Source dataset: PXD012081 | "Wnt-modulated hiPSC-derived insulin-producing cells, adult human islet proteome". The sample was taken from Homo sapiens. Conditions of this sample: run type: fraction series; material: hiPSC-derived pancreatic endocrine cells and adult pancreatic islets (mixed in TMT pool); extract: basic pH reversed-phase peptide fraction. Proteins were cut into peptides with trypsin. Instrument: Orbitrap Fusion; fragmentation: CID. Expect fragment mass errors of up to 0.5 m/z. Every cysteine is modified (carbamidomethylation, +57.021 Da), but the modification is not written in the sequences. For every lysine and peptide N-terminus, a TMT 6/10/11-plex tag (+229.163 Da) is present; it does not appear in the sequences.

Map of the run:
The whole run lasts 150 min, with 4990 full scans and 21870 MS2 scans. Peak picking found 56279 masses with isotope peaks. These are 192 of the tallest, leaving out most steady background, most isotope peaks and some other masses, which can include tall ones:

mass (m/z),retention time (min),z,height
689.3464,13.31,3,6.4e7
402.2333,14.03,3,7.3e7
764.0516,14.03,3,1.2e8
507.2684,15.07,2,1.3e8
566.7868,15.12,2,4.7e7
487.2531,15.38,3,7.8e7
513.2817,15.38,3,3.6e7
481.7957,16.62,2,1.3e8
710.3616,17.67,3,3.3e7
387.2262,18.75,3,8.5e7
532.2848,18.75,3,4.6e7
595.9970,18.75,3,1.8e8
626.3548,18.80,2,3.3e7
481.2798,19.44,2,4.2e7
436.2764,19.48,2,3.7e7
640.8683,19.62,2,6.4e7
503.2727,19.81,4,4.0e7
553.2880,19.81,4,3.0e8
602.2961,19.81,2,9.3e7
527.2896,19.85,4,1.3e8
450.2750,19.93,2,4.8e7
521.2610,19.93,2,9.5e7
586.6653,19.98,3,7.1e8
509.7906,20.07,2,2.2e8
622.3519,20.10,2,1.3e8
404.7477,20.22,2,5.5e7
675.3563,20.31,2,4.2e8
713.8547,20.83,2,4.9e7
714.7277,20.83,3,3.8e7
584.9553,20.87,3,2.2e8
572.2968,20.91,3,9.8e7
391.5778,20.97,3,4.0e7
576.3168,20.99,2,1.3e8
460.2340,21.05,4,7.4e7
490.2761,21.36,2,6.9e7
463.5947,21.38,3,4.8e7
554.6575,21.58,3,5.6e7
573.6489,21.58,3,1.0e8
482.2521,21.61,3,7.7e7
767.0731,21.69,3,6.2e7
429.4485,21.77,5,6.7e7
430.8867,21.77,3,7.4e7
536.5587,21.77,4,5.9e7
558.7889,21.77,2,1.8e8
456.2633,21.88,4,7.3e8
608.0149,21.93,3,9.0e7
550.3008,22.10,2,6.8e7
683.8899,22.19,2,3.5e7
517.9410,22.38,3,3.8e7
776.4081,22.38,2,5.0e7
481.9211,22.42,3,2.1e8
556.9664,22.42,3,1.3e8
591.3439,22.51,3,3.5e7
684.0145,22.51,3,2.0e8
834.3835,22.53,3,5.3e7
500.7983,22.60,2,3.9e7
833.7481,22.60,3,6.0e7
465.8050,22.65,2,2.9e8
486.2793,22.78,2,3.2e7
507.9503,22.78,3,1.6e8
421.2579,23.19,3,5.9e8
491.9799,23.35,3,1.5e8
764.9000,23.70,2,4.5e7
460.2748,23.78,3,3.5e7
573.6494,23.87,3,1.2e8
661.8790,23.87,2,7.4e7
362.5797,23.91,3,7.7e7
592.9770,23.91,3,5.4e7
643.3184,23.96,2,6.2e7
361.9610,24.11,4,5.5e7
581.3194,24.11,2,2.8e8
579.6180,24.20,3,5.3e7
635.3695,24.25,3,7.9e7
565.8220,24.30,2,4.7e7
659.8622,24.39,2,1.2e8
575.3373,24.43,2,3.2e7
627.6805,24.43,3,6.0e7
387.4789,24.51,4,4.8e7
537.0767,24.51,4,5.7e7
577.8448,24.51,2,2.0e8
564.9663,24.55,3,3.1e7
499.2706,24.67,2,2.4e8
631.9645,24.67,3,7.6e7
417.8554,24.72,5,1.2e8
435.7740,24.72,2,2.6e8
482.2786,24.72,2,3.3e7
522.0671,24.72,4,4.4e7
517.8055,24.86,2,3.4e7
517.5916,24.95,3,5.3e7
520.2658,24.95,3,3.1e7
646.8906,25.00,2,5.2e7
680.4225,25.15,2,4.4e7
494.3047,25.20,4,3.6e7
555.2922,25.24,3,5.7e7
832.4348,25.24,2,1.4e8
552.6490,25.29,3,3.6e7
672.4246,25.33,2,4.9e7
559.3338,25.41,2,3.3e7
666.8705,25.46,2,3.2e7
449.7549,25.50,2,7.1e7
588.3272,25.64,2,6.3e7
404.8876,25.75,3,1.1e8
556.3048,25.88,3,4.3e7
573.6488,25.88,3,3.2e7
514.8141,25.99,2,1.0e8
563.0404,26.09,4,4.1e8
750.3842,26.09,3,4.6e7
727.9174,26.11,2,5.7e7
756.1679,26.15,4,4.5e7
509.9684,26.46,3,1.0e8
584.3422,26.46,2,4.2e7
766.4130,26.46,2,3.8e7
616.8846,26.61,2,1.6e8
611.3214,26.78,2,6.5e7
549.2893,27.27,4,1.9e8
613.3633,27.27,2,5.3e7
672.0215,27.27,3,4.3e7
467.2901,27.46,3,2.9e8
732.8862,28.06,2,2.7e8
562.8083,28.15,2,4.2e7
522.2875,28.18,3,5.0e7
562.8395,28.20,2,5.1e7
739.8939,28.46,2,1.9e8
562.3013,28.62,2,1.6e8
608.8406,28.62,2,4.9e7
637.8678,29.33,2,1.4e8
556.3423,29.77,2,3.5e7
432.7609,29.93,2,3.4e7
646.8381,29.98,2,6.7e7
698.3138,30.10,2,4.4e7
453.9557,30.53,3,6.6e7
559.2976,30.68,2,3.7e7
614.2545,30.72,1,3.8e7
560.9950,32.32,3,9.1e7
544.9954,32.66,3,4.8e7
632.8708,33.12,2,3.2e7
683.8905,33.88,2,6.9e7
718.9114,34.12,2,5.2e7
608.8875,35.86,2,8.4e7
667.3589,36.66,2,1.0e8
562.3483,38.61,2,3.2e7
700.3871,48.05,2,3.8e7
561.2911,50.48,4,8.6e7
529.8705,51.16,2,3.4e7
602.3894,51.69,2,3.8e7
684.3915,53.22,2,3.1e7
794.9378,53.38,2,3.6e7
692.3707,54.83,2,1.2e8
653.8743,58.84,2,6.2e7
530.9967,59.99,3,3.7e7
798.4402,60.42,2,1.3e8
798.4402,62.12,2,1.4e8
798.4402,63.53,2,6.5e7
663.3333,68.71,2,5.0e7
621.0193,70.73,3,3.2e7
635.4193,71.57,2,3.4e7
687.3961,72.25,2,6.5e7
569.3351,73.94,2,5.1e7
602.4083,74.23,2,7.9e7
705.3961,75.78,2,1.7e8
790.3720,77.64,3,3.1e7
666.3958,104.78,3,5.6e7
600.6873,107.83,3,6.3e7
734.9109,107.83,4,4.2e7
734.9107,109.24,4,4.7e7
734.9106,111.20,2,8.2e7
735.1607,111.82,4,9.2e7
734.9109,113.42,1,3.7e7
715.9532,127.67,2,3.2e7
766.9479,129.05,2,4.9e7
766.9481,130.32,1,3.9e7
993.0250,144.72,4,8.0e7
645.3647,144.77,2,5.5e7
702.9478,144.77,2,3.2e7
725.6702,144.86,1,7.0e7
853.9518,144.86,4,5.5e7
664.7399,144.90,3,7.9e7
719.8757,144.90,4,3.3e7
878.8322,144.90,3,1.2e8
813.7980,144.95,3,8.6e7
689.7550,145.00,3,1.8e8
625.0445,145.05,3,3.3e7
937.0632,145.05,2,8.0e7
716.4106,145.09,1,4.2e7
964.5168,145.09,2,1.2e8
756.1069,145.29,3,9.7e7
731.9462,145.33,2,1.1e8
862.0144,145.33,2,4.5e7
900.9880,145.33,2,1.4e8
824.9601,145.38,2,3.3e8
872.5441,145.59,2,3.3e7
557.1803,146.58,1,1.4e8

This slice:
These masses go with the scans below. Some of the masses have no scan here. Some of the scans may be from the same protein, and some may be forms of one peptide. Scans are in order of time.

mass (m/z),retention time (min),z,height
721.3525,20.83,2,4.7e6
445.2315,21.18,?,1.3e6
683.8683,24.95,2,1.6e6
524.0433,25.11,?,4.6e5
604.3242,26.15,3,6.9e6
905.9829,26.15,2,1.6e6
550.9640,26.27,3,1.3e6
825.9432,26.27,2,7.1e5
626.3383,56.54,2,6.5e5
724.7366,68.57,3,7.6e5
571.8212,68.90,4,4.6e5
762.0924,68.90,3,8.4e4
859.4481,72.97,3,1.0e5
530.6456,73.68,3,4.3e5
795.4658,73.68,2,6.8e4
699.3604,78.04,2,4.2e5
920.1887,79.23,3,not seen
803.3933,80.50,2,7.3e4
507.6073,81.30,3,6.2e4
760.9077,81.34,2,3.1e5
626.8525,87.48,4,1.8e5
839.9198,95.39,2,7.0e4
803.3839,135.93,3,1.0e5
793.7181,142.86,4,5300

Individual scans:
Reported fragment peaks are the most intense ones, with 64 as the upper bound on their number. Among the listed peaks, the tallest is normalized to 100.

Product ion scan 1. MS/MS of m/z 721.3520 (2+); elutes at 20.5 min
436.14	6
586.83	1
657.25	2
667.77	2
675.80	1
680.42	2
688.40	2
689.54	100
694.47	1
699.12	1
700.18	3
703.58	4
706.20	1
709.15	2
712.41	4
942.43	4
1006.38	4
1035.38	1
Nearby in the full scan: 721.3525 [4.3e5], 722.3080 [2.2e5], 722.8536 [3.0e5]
Annotated peaks:
436.14  y(3)+
1006.38  b(8)+
689.54  a(5)+
712.41  parent-H2O++
Best match: LGM(ox)AVSSDTCR, 0.60
Protein: COMM domain-containing protein 6 (COMMD6, Q7Z4G1), if the peptide is right

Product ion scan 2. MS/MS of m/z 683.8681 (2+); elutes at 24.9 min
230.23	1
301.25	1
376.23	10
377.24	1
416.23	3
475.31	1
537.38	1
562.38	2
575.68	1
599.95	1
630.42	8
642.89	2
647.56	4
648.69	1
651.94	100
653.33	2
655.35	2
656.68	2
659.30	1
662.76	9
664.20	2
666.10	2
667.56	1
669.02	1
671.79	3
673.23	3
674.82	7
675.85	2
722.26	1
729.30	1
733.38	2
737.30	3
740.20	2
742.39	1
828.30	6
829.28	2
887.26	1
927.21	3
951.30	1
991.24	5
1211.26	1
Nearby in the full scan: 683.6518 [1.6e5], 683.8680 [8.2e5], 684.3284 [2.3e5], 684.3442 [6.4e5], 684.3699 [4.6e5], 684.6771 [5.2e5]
Annotated peaks:
376.23  y(1)+
737.30  y(4)+
416.23  b(2)+
630.42  b(4)+
991.24  b(7)+
674.82  parent-H2O++
377.24  y(1)+ M+1
Best match: ADVDM(ox)VDK, 0.90
Protein: Rabankyrin-5 (ANKFY1, Q9P2R3)

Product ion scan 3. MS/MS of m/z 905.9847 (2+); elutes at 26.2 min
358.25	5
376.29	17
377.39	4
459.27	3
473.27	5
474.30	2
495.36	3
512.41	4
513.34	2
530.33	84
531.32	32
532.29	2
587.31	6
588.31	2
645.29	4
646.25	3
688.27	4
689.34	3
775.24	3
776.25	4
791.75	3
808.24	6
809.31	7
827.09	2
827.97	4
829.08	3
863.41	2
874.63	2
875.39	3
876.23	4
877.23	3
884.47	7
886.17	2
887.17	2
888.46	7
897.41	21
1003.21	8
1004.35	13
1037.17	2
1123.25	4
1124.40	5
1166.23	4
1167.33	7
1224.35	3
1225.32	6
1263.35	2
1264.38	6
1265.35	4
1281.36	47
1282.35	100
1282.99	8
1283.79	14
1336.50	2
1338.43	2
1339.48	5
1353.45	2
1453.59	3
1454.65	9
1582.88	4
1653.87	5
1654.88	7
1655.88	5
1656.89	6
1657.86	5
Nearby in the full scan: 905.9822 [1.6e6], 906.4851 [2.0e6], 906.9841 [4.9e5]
Annotated peaks:
376.29  y(1)+
473.27  y(2)+
530.33  y(3)+
645.29  y(4)+
459.27  b(2)+
587.31  b(3)+
688.27  b(4)+
775.24  b(5)+
377.39  y(1)+ M+1
531.32  y(3)+ M+1
588.31  b(3)+ M+1
Best match: QTQTSEVYDGPK, 0.99
Protein: Pericentriolar material 1 protein (PCM1, Q15154)

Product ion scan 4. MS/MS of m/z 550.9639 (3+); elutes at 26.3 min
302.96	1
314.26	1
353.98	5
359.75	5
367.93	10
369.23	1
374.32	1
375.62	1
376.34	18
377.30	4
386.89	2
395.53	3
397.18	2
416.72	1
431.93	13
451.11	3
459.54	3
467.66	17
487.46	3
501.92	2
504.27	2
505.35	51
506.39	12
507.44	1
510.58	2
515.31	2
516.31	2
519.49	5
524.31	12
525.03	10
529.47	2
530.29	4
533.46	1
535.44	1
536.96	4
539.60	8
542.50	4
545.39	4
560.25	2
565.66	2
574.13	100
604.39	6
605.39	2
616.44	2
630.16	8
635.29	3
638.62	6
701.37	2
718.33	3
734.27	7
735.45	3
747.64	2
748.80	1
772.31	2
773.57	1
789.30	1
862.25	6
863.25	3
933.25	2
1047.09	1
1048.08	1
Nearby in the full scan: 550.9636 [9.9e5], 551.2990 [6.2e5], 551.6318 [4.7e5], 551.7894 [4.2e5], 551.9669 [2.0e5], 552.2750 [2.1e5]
Annotated peaks:
376.34  y(1)+
505.35  y(2)+
604.39  y(3)+
718.33  y(4)+
359.75  y(4)++
395.53  y(5)++
459.54  y(6)++
635.29  b(3)+
734.27  b(4)+
367.93  b(4)++
862.25  b(5)+
431.93  b(5)++
467.66  b(6)++
524.31  b(7)++
574.13  b(8)++
487.46  y(2)-H2O+
377.30  y(1)+ M+1
605.39  y(3)+ M+1
735.45  b(4)+ M+1
863.25  b(5)+ M+1
Best match: EM(ox)EVQANVEK, 0.99
Protein: Plexin-A1 (PLXNA1, Q9UIW2)

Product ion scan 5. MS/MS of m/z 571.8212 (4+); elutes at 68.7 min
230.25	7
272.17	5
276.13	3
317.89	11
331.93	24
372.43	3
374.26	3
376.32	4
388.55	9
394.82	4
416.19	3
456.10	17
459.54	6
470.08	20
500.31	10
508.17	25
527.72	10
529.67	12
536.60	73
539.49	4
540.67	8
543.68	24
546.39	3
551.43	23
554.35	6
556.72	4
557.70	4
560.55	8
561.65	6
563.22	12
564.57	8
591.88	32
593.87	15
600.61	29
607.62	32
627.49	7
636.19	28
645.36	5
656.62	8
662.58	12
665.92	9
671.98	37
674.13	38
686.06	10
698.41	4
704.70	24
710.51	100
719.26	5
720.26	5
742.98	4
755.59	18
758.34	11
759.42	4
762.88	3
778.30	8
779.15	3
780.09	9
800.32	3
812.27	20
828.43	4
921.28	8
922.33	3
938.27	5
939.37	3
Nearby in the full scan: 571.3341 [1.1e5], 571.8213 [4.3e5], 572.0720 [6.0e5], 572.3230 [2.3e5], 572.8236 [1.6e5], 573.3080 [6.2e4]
Annotated peaks:
272.17  y(2)+
508.17  y(7)++
536.60  y(8)++
600.61  y(9)++
674.13  y(10)++
755.59  y(11)++
812.27  y(12)++
662.58  b(3)+
331.93  b(3)++
388.55  b(4)++
470.08  b(5)++
543.68  b(6)++
607.62  b(7)++
636.19  b(8)++
828.43  b(12)++
671.98  b(13)+++
645.36  b(3)-NH3+
Best match: RFELYFQGPSSNKPR, 0.99
Protein: DNA replication licensing factor MCM7 (MCM7, P33993)

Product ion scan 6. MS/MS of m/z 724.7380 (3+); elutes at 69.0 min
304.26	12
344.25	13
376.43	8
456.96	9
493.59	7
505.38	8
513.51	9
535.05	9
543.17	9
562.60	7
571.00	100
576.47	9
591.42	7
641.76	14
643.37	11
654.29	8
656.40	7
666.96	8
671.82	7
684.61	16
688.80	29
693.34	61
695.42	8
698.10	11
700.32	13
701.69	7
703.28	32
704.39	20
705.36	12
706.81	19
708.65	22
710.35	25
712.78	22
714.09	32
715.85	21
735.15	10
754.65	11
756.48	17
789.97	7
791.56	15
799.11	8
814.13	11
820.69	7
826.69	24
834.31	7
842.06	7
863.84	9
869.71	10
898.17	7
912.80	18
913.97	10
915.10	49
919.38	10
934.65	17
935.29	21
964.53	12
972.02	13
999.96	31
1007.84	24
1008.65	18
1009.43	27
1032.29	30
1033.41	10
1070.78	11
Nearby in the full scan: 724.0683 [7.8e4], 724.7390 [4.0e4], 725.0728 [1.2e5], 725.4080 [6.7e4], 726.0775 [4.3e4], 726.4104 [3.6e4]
Annotated peaks:
304.26  y(2)+
591.42  y(5)+
919.38  y(8)+
915.10  y(14)++
344.25  b(1)+
456.96  b(4)++
513.51  b(5)++
571.00  b(6)++
684.61  b(8)++
735.15  b(9)++
791.56  b(10)++
842.06  b(11)++
935.29  b(13)++
999.96  b(14)++
Best match: NPNKLDINTLTGEER, 0.99
Protein: Chromodomain-helicase-DNA-binding protein 7 (CHD7, Q9P2D1)

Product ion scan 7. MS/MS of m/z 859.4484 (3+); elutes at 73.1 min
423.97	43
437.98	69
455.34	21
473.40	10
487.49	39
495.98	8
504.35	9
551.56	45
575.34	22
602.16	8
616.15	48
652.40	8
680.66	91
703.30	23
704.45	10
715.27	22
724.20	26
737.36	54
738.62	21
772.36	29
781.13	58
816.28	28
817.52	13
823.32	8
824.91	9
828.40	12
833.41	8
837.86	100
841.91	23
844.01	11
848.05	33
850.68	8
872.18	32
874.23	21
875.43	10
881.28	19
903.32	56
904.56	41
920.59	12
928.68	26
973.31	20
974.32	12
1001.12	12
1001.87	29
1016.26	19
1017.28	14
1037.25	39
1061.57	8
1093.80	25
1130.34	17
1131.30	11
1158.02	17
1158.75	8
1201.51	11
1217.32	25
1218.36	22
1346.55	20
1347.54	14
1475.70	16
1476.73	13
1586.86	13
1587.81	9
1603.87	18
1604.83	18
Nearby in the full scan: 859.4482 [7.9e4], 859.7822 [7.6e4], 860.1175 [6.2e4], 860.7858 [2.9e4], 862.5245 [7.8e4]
Annotated peaks:
504.35  y(4)+
575.34  y(5)+
703.30  y(6)+
816.28  y(7)+
903.32  y(8)+
1016.26  y(9)+
1130.34  y(10)+
1346.55  y(12)+
1475.70  y(13)+
738.62  y(13)++
1603.87  y(14)+
920.59  y(16)++
1061.57  y(20)++
455.34  b(3)+
737.36  b(7)+
874.23  b(8)+
437.98  b(8)++
973.31  b(9)+
487.49  b(9)++
551.56  b(10)++
616.15  b(11)++
680.66  b(12)++
724.20  b(13)++
781.13  b(14)++
837.86  b(15)++
881.28  b(16)++
1001.87  b(18)++
1037.25  b(19)++
1093.80  b(20)++
1158.02  b(21)++
1201.51  b(22)++
828.40  b(15)-H2O++
652.40  a(6)+
704.45  y(6)+ M+1
974.32  b(9)+ M+1
1017.28  y(9)+ M+1
1131.30  y(10)+ M+1
1347.54  y(12)+ M+1
1476.73  y(13)+ M+1
1604.83  y(14)+ M+1
Best match: GPAPGAGHVQEESNLSLQALESR, 0.99
Protein: Aminoacyl tRNA synthase complex-interacting multifunctional protein 2 (AIMP2, Q13155)

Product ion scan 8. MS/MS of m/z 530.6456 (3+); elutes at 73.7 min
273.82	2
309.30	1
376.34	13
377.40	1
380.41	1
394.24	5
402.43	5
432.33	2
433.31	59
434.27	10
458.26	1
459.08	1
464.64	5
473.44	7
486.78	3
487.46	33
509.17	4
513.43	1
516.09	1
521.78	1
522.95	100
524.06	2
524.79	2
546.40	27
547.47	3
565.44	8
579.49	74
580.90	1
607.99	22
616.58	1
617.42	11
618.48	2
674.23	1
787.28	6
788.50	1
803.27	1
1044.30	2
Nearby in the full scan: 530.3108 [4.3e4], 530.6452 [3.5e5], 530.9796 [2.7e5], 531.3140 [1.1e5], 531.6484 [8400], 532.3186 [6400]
Annotated peaks:
376.34  y(1)+
433.31  y(2)+
546.40  y(3)+
273.82  y(3)++
617.42  y(4)+
402.43  y(5)++
787.28  b(5)+
394.24  b(5)++
487.46  b(6)++
522.95  b(7)++
579.49  b(8)++
607.99  b(9)++
377.40  y(1)+ M+1
434.27  y(2)+ M+1
547.47  y(3)+ M+1
618.48  y(4)+ M+1
Best match: HSGYLWAIGK, 0.99
Protein: Calcium-dependent secretion activator 1 (CADPS, Q9ULU8)

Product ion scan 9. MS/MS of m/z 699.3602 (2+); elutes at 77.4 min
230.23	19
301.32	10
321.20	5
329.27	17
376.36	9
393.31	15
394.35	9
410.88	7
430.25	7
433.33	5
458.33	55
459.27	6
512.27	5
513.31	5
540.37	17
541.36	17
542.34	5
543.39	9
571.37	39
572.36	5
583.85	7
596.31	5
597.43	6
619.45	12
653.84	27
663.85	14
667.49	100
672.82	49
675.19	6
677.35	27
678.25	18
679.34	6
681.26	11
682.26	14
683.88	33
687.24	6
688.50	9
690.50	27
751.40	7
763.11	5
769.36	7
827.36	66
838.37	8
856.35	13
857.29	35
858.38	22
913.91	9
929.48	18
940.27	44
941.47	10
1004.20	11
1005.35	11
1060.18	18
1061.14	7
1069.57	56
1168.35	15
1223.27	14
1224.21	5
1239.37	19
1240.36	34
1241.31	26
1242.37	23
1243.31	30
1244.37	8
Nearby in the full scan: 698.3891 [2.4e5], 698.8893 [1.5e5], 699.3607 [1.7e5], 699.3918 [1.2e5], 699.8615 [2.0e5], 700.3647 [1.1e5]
Annotated peaks:
827.36  y(6)+
940.27  y(7)+
1069.57  y(8)+
329.27  b(1)+
458.33  b(2)+
571.37  b(3)+
769.36  b(5)+
929.48  b(6)+
321.20  y(2)-NH3+
751.40  b(5)-H2O+
301.32  a(1)+
430.25  a(2)+
543.39  a(3)+
690.50  parent-H2O++
459.27  b(2)+ M+1
572.36  b(3)+ M+1
941.47  y(7)+ M+1
Best match: VELPTCMYR, 0.99
Protein: Aminoacyl tRNA synthase complex-interacting multifunctional protein 2 (AIMP2, Q13155)

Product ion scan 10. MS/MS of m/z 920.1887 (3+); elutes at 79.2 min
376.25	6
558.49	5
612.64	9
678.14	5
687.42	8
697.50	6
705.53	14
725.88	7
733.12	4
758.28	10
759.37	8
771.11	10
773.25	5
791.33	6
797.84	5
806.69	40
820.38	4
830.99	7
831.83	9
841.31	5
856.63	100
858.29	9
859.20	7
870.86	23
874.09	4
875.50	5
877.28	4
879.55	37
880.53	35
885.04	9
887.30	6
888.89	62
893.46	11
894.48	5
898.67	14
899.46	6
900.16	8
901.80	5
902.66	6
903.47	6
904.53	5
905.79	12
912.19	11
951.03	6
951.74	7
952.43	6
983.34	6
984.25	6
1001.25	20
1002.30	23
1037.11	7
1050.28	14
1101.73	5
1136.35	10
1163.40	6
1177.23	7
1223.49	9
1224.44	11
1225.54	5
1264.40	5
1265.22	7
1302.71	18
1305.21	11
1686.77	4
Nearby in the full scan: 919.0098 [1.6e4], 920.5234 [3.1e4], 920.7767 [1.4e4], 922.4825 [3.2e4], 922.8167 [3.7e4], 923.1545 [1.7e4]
Annotated peaks:
376.25  y(1)+
1223.49  y(9)+
612.64  y(9)++
830.99  y(14)++
879.55  y(15)++
1136.35  y(21)++
758.28  b(6)+
773.25  y(13)-H2O++
983.34  b(9)-H2O+
858.29  b(17)-H2O++
870.86  y(15)-NH3++ or y(15)-H2O++
1001.25  b(9)+ or y(18)++
Best match: GSLAEAVGSPPPAATPTPTPPTRK, 0.90
Protein: Epsin-1 (EPN1, Q9Y6I3)

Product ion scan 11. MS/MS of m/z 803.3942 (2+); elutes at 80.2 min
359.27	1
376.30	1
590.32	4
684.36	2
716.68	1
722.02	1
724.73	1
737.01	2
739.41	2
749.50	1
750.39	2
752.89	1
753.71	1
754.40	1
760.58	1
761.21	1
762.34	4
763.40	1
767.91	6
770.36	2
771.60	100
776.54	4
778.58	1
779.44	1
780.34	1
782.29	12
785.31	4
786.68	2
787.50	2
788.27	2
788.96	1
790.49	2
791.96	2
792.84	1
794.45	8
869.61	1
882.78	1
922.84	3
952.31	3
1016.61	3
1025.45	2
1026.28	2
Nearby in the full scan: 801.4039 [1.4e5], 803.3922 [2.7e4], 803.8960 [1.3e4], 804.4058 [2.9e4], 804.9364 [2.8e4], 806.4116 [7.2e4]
Annotated peaks:
782.29  y(6)+
1016.61  y(8)+
590.32  b(4)+
794.45  parent-H2O++
Best match: TGSDFSM(ox)FEALR, 0.90
Protein: Pericentriolar material 1 protein (PCM1, Q15154)

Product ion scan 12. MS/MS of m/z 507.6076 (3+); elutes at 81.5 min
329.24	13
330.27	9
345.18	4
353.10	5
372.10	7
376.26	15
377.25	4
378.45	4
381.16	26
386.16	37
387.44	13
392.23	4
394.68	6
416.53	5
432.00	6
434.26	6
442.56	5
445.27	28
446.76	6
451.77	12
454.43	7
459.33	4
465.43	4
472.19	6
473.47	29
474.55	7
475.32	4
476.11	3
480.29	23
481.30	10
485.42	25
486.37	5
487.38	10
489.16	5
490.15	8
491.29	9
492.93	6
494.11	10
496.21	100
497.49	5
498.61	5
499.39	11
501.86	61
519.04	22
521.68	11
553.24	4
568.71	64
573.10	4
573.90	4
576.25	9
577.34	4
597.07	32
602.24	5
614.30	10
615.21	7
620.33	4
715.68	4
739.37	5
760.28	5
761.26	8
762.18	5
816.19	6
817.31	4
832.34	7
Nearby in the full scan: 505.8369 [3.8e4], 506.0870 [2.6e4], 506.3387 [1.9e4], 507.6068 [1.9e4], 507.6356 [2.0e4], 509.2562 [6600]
Annotated peaks:
329.24  y(3)+
386.16  y(4)+
485.42  y(5)+
614.30  y(6)+
381.16  y(7)++
496.21  y(9)++
434.26  b(2)+
760.28  b(5)+
519.04  b(7)++
568.71  b(8)++
597.07  b(9)++
445.27  b(6)-H2O++
501.86  parent-H2O+++
486.37  y(5)+ M+1
Best match: GFPQTFEVGPGR, 0.99
Protein: Malonyl-CoA-acyl carrier protein transacylase, mitochondrial (MCAT, Q8IVS2)

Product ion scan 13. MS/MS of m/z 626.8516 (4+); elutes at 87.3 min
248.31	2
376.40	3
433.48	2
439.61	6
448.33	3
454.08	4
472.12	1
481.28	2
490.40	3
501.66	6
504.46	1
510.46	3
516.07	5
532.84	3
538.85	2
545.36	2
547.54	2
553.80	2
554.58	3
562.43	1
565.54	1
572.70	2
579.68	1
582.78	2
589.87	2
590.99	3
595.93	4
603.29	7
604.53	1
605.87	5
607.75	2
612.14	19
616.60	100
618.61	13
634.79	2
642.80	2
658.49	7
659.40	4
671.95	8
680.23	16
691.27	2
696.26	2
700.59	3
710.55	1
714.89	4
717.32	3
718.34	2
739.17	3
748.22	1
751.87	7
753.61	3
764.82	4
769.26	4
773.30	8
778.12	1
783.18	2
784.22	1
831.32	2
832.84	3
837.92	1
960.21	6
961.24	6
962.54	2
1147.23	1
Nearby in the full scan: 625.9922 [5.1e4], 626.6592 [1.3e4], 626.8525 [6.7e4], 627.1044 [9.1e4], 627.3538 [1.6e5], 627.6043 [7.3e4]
Annotated peaks:
376.40  y(1)+
490.40  y(2)+
618.61  y(3)+
773.30  y(12)++
680.23  b(8)++
Best match: EKDEVAVETTTPQQNK, 0.60; or WEEKRQNLDHYNGK, 0.10
Another sequence also explains some of the peaks.
Protein: CBP80/20-dependent translation initiation factor (CTIF, O43310), if the peptide is right

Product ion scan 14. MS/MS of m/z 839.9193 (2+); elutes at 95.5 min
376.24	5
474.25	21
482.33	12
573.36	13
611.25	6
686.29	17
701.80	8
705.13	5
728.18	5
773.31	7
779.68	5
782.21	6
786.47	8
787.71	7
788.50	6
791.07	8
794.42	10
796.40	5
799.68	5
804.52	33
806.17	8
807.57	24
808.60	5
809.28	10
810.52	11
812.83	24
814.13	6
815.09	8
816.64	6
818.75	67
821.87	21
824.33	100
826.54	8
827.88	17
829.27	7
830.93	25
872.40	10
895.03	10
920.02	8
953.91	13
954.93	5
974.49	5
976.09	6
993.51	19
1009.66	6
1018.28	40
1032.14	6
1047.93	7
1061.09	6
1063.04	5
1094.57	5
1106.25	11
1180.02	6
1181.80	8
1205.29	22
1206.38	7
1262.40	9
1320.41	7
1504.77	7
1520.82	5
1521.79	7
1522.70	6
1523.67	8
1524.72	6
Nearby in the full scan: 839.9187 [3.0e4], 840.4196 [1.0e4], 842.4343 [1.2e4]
Annotated peaks:
807.57  y(6)+
993.51  y(7)+
1106.25  y(8)+
1205.29  y(9)+
474.25  b(2)+
573.36  b(3)+
686.29  b(4)+
872.40  b(5)+
1262.40  b(8)+
1504.77  b(10)+
830.93  parent-H2O++
808.60  y(6)+ M+1
1206.38  y(9)+ M+1
Best match: EDVLWCTELER, 0.99
Protein: DNA (cytosine-5)-methyltransferase 3B (DNMT3B, Q9UBC3)

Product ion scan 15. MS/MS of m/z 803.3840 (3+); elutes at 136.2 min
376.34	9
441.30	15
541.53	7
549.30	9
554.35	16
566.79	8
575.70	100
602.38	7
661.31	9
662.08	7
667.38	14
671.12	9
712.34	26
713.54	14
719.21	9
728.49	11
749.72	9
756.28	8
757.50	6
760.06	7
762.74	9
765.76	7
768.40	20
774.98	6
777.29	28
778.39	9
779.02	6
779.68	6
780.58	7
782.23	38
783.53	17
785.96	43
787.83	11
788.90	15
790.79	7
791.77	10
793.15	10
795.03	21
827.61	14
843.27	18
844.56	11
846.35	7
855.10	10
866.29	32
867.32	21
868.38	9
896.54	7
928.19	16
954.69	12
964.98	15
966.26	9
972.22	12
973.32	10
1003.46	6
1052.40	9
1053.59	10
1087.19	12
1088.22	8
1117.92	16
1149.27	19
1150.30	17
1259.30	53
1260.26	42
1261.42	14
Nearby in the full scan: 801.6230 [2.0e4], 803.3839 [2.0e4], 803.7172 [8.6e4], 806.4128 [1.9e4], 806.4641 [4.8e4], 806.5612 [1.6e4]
Annotated peaks:
554.35  y(4)+
667.38  y(5)+
866.29  y(7)+
1052.40  y(9)+
575.70  y(10)++
661.31  y(12)++
719.21  y(13)++
783.53  y(14)++
549.30  b(3)+
712.34  b(4)+
843.27  b(5)+
972.22  b(6)+
1087.19  b(7)+
1259.30  b(9)+
928.19  b(15)++
1117.92  b(18)++
777.29  y(6)-H2O+
762.74  b(12)-H2O++
441.30  y(3)+ or y(12)+++
778.39  y(6)-H2O+ M+1
867.32  y(7)+ M+1
1088.22  b(7)+ M+1
1260.26  b(9)+ M+1
Best match: DGFYMEDGDPSVAQLLHER, 0.99
Protein: Chromodomain-helicase-DNA-binding protein 7 (CHD7, Q9P2D1)

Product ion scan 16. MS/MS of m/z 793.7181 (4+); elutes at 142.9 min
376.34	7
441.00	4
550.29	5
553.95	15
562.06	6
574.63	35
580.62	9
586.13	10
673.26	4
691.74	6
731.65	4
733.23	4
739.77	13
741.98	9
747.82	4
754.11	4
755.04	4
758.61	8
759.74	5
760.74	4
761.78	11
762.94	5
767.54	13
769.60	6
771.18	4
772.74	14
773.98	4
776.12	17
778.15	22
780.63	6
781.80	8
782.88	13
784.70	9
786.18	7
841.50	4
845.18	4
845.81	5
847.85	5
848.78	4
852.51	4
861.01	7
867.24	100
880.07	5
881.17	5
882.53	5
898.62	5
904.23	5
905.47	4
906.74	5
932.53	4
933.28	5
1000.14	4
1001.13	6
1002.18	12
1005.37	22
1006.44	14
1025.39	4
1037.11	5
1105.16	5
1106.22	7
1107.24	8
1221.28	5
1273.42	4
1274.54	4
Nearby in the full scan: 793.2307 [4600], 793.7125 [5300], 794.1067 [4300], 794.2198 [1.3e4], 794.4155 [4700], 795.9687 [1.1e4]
Annotated peaks:
376.34  y(1)+
739.77  y(8)++
1037.11  y(14)++
867.24  y(17)+++
574.63  b(3)+
586.13  b(7)++
741.98  b(10)++
Best match: TQDPAKAPNTPDILEIEFKK, 0.99
Protein: Argininosuccinate synthase (ASS1, P00966)

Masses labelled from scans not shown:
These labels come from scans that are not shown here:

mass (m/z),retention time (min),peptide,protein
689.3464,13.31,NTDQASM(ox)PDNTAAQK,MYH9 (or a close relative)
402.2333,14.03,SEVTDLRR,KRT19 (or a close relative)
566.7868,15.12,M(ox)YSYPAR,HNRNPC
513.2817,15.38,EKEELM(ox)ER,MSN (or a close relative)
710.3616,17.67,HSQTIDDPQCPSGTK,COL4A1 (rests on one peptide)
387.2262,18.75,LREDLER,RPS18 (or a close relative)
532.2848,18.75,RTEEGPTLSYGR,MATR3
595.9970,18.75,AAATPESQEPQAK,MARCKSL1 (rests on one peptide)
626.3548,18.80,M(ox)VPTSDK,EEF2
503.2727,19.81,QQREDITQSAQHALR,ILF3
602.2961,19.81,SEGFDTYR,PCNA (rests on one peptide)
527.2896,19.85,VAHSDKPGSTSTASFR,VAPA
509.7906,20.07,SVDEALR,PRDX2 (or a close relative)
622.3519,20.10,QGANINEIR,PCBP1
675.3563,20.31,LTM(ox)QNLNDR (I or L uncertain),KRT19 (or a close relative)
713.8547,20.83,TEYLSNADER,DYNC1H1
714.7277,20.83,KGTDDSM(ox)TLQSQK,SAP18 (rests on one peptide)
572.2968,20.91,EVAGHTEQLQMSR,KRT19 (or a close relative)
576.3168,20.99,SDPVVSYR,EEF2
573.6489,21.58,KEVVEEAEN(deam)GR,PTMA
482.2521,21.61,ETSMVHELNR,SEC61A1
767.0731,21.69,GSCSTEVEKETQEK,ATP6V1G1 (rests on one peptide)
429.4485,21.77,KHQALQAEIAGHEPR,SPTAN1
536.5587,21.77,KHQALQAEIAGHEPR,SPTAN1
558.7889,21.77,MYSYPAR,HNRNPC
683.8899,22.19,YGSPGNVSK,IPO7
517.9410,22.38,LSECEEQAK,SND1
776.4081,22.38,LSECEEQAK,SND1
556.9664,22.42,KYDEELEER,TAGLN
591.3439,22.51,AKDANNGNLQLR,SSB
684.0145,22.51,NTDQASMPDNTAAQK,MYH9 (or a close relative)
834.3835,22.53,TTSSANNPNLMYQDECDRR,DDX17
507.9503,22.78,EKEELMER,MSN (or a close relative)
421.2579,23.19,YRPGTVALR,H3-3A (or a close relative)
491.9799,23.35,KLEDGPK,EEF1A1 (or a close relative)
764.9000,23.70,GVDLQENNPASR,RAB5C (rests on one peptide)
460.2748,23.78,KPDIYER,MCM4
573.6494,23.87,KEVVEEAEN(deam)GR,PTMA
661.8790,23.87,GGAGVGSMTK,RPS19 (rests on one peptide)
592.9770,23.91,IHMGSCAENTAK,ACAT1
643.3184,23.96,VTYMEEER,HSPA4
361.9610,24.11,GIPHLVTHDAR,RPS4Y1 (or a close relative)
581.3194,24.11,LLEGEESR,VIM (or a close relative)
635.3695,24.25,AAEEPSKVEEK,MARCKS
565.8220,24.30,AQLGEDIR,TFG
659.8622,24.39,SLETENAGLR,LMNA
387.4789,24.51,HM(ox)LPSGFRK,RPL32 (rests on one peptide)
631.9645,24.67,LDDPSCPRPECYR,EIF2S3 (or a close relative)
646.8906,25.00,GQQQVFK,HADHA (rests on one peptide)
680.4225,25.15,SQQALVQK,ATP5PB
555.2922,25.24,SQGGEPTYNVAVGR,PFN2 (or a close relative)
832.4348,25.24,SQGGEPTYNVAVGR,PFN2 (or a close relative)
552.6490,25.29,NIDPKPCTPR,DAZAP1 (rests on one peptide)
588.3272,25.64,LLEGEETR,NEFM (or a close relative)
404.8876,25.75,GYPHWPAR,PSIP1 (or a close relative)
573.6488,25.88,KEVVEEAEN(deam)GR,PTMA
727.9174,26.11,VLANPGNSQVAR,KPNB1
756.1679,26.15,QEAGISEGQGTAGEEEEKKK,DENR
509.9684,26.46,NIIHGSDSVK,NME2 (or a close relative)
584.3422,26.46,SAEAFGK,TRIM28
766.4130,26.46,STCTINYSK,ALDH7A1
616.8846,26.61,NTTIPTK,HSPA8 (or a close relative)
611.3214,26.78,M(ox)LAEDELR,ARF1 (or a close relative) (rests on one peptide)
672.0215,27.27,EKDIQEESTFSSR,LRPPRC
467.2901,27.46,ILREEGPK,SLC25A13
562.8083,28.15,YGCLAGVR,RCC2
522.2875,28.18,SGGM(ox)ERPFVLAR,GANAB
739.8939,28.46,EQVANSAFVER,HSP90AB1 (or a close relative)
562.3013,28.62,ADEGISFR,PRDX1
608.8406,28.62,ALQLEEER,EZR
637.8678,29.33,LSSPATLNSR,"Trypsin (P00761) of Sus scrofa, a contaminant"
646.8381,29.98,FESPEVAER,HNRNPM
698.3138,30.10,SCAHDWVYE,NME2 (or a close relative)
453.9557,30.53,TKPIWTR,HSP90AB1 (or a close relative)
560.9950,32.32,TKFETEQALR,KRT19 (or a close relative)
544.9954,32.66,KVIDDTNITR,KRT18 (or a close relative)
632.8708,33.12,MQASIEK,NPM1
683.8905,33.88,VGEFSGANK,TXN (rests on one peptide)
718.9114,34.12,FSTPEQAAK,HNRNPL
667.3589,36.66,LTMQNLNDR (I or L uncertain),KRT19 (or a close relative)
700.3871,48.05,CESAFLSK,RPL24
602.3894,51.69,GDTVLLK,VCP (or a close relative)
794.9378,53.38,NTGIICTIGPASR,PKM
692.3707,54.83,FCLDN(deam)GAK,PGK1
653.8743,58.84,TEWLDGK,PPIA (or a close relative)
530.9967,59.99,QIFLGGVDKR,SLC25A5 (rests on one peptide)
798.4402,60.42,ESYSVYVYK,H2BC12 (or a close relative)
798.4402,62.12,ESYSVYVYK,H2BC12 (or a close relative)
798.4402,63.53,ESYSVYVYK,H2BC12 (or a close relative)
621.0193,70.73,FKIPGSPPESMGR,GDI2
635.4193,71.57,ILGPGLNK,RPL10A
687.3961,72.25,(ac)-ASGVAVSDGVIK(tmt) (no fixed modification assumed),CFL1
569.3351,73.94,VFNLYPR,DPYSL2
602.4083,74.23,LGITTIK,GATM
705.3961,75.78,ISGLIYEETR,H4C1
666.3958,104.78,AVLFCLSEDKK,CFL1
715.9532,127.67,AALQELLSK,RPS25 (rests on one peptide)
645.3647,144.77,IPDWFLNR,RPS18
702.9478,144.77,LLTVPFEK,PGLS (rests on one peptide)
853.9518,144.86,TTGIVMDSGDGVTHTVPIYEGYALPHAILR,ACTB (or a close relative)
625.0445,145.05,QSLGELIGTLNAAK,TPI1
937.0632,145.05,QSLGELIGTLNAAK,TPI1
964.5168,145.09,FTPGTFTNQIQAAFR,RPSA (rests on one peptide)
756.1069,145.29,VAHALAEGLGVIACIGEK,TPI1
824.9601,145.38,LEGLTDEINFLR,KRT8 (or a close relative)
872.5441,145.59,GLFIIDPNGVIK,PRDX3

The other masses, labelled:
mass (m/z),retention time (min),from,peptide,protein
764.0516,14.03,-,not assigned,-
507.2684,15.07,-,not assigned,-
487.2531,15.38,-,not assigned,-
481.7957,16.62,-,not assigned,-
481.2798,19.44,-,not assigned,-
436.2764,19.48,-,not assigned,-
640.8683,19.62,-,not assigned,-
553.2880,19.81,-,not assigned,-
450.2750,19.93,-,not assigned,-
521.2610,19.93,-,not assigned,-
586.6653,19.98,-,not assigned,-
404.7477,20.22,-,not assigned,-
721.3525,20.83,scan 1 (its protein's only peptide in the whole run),LGM(ox)AVSSDTCR (uncertain),"COMMD6, if the peptide is right (rests on one peptide)"
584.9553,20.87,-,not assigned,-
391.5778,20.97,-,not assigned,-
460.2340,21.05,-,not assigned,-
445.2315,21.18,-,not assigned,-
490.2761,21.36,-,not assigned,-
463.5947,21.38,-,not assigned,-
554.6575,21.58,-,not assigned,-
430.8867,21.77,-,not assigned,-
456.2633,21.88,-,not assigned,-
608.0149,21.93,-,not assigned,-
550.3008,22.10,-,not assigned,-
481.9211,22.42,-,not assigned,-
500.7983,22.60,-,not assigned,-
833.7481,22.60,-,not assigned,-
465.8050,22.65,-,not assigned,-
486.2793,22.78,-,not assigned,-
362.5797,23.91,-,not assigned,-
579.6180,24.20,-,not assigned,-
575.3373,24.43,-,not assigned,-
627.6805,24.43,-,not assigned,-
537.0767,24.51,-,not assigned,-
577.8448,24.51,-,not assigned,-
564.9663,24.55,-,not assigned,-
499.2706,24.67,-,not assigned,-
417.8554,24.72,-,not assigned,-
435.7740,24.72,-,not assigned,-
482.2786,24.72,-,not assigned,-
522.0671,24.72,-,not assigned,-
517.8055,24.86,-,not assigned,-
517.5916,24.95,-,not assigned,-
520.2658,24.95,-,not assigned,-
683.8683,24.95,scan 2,ADVDM(ox)VDK,ANKFY1
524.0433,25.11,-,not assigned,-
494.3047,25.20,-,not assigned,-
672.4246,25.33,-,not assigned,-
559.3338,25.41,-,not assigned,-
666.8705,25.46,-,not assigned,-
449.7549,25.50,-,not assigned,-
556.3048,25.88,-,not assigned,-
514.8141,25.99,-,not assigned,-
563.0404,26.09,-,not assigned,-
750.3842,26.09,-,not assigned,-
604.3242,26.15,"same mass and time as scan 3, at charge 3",QTQTSEVYDGPK,PCM1
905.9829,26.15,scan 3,QTQTSEVYDGPK,PCM1
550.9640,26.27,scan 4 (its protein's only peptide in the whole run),EM(ox)EVQANVEK,PLXNA1 (rests on one peptide)
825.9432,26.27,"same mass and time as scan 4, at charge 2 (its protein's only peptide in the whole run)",EM(ox)EVQANVEK,PLXNA1 (rests on one peptide)
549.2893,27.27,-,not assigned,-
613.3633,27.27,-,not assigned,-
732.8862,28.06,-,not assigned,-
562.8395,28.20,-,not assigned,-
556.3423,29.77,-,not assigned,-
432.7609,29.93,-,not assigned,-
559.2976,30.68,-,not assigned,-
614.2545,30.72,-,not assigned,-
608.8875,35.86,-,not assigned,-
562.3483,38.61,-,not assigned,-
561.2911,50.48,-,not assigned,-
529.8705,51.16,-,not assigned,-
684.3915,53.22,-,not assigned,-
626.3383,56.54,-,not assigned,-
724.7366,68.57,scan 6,NPNKLDINTLTGEER,CHD7
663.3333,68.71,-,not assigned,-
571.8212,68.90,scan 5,RFELYFQGPSSNKPR,MCM7
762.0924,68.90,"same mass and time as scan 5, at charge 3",RFELYFQGPSSNKPR,MCM7
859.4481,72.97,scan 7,GPAPGAGHVQEESNLSLQALESR,AIMP2
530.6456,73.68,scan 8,HSGYLWAIGK,CADPS
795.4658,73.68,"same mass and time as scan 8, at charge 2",HSGYLWAIGK,CADPS
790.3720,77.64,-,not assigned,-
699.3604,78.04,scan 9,VELPTCMYR,AIMP2
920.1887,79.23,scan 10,GSLAEAVGSPPPAATPTPTPPTRK,EPN1
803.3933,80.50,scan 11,TGSDFSM(ox)FEALR,PCM1
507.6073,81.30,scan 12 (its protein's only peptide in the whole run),GFPQTFEVGPGR,MCAT (rests on one peptide)
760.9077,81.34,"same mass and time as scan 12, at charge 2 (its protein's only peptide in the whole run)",GFPQTFEVGPGR,MCAT (rests on one peptide)
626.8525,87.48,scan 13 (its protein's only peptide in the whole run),EKDEVAVETTTPQQNK (uncertain),"CTIF, if the peptide is right (rests on one peptide)"
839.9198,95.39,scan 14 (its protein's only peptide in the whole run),EDVLWCTELER,DNMT3B (rests on one peptide)
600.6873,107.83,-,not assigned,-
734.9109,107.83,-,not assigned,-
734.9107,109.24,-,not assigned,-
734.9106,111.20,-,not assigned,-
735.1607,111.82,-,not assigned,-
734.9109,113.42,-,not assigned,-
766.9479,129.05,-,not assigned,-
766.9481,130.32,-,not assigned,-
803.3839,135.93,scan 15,DGFYMEDGDPSVAQLLHER,CHD7
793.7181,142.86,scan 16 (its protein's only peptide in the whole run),TQDPAKAPNTPDILEIEFKK,ASS1 (rests on one peptide)
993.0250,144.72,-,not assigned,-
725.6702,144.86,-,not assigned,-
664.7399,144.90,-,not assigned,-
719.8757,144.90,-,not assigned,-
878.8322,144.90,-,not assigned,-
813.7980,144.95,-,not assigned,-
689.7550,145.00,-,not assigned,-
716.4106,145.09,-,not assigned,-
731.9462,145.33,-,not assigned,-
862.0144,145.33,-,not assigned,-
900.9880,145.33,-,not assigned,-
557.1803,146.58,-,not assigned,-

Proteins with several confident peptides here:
- Scans 3 and 11: 2 peptides of Pericentriolar material 1 protein (PCM1, Q15154). These scans cover residues 1371-1382 and 1750-1761 of its 2024 residues.
- Scans 6 and 15: 2 peptides of Chromodomain-helicase-DNA-binding protein 7 (CHD7, Q9P2D1). These scans cover residues 2285-2303 and 2632-2646 of its 2997 residues.
- Scans 7 and 9: 2 peptides of Aminoacyl tRNA synthase complex-interacting multifunctional protein 2 (AIMP2, Q13155). These scans cover residues 18-26 and 36-58 of its 320 residues.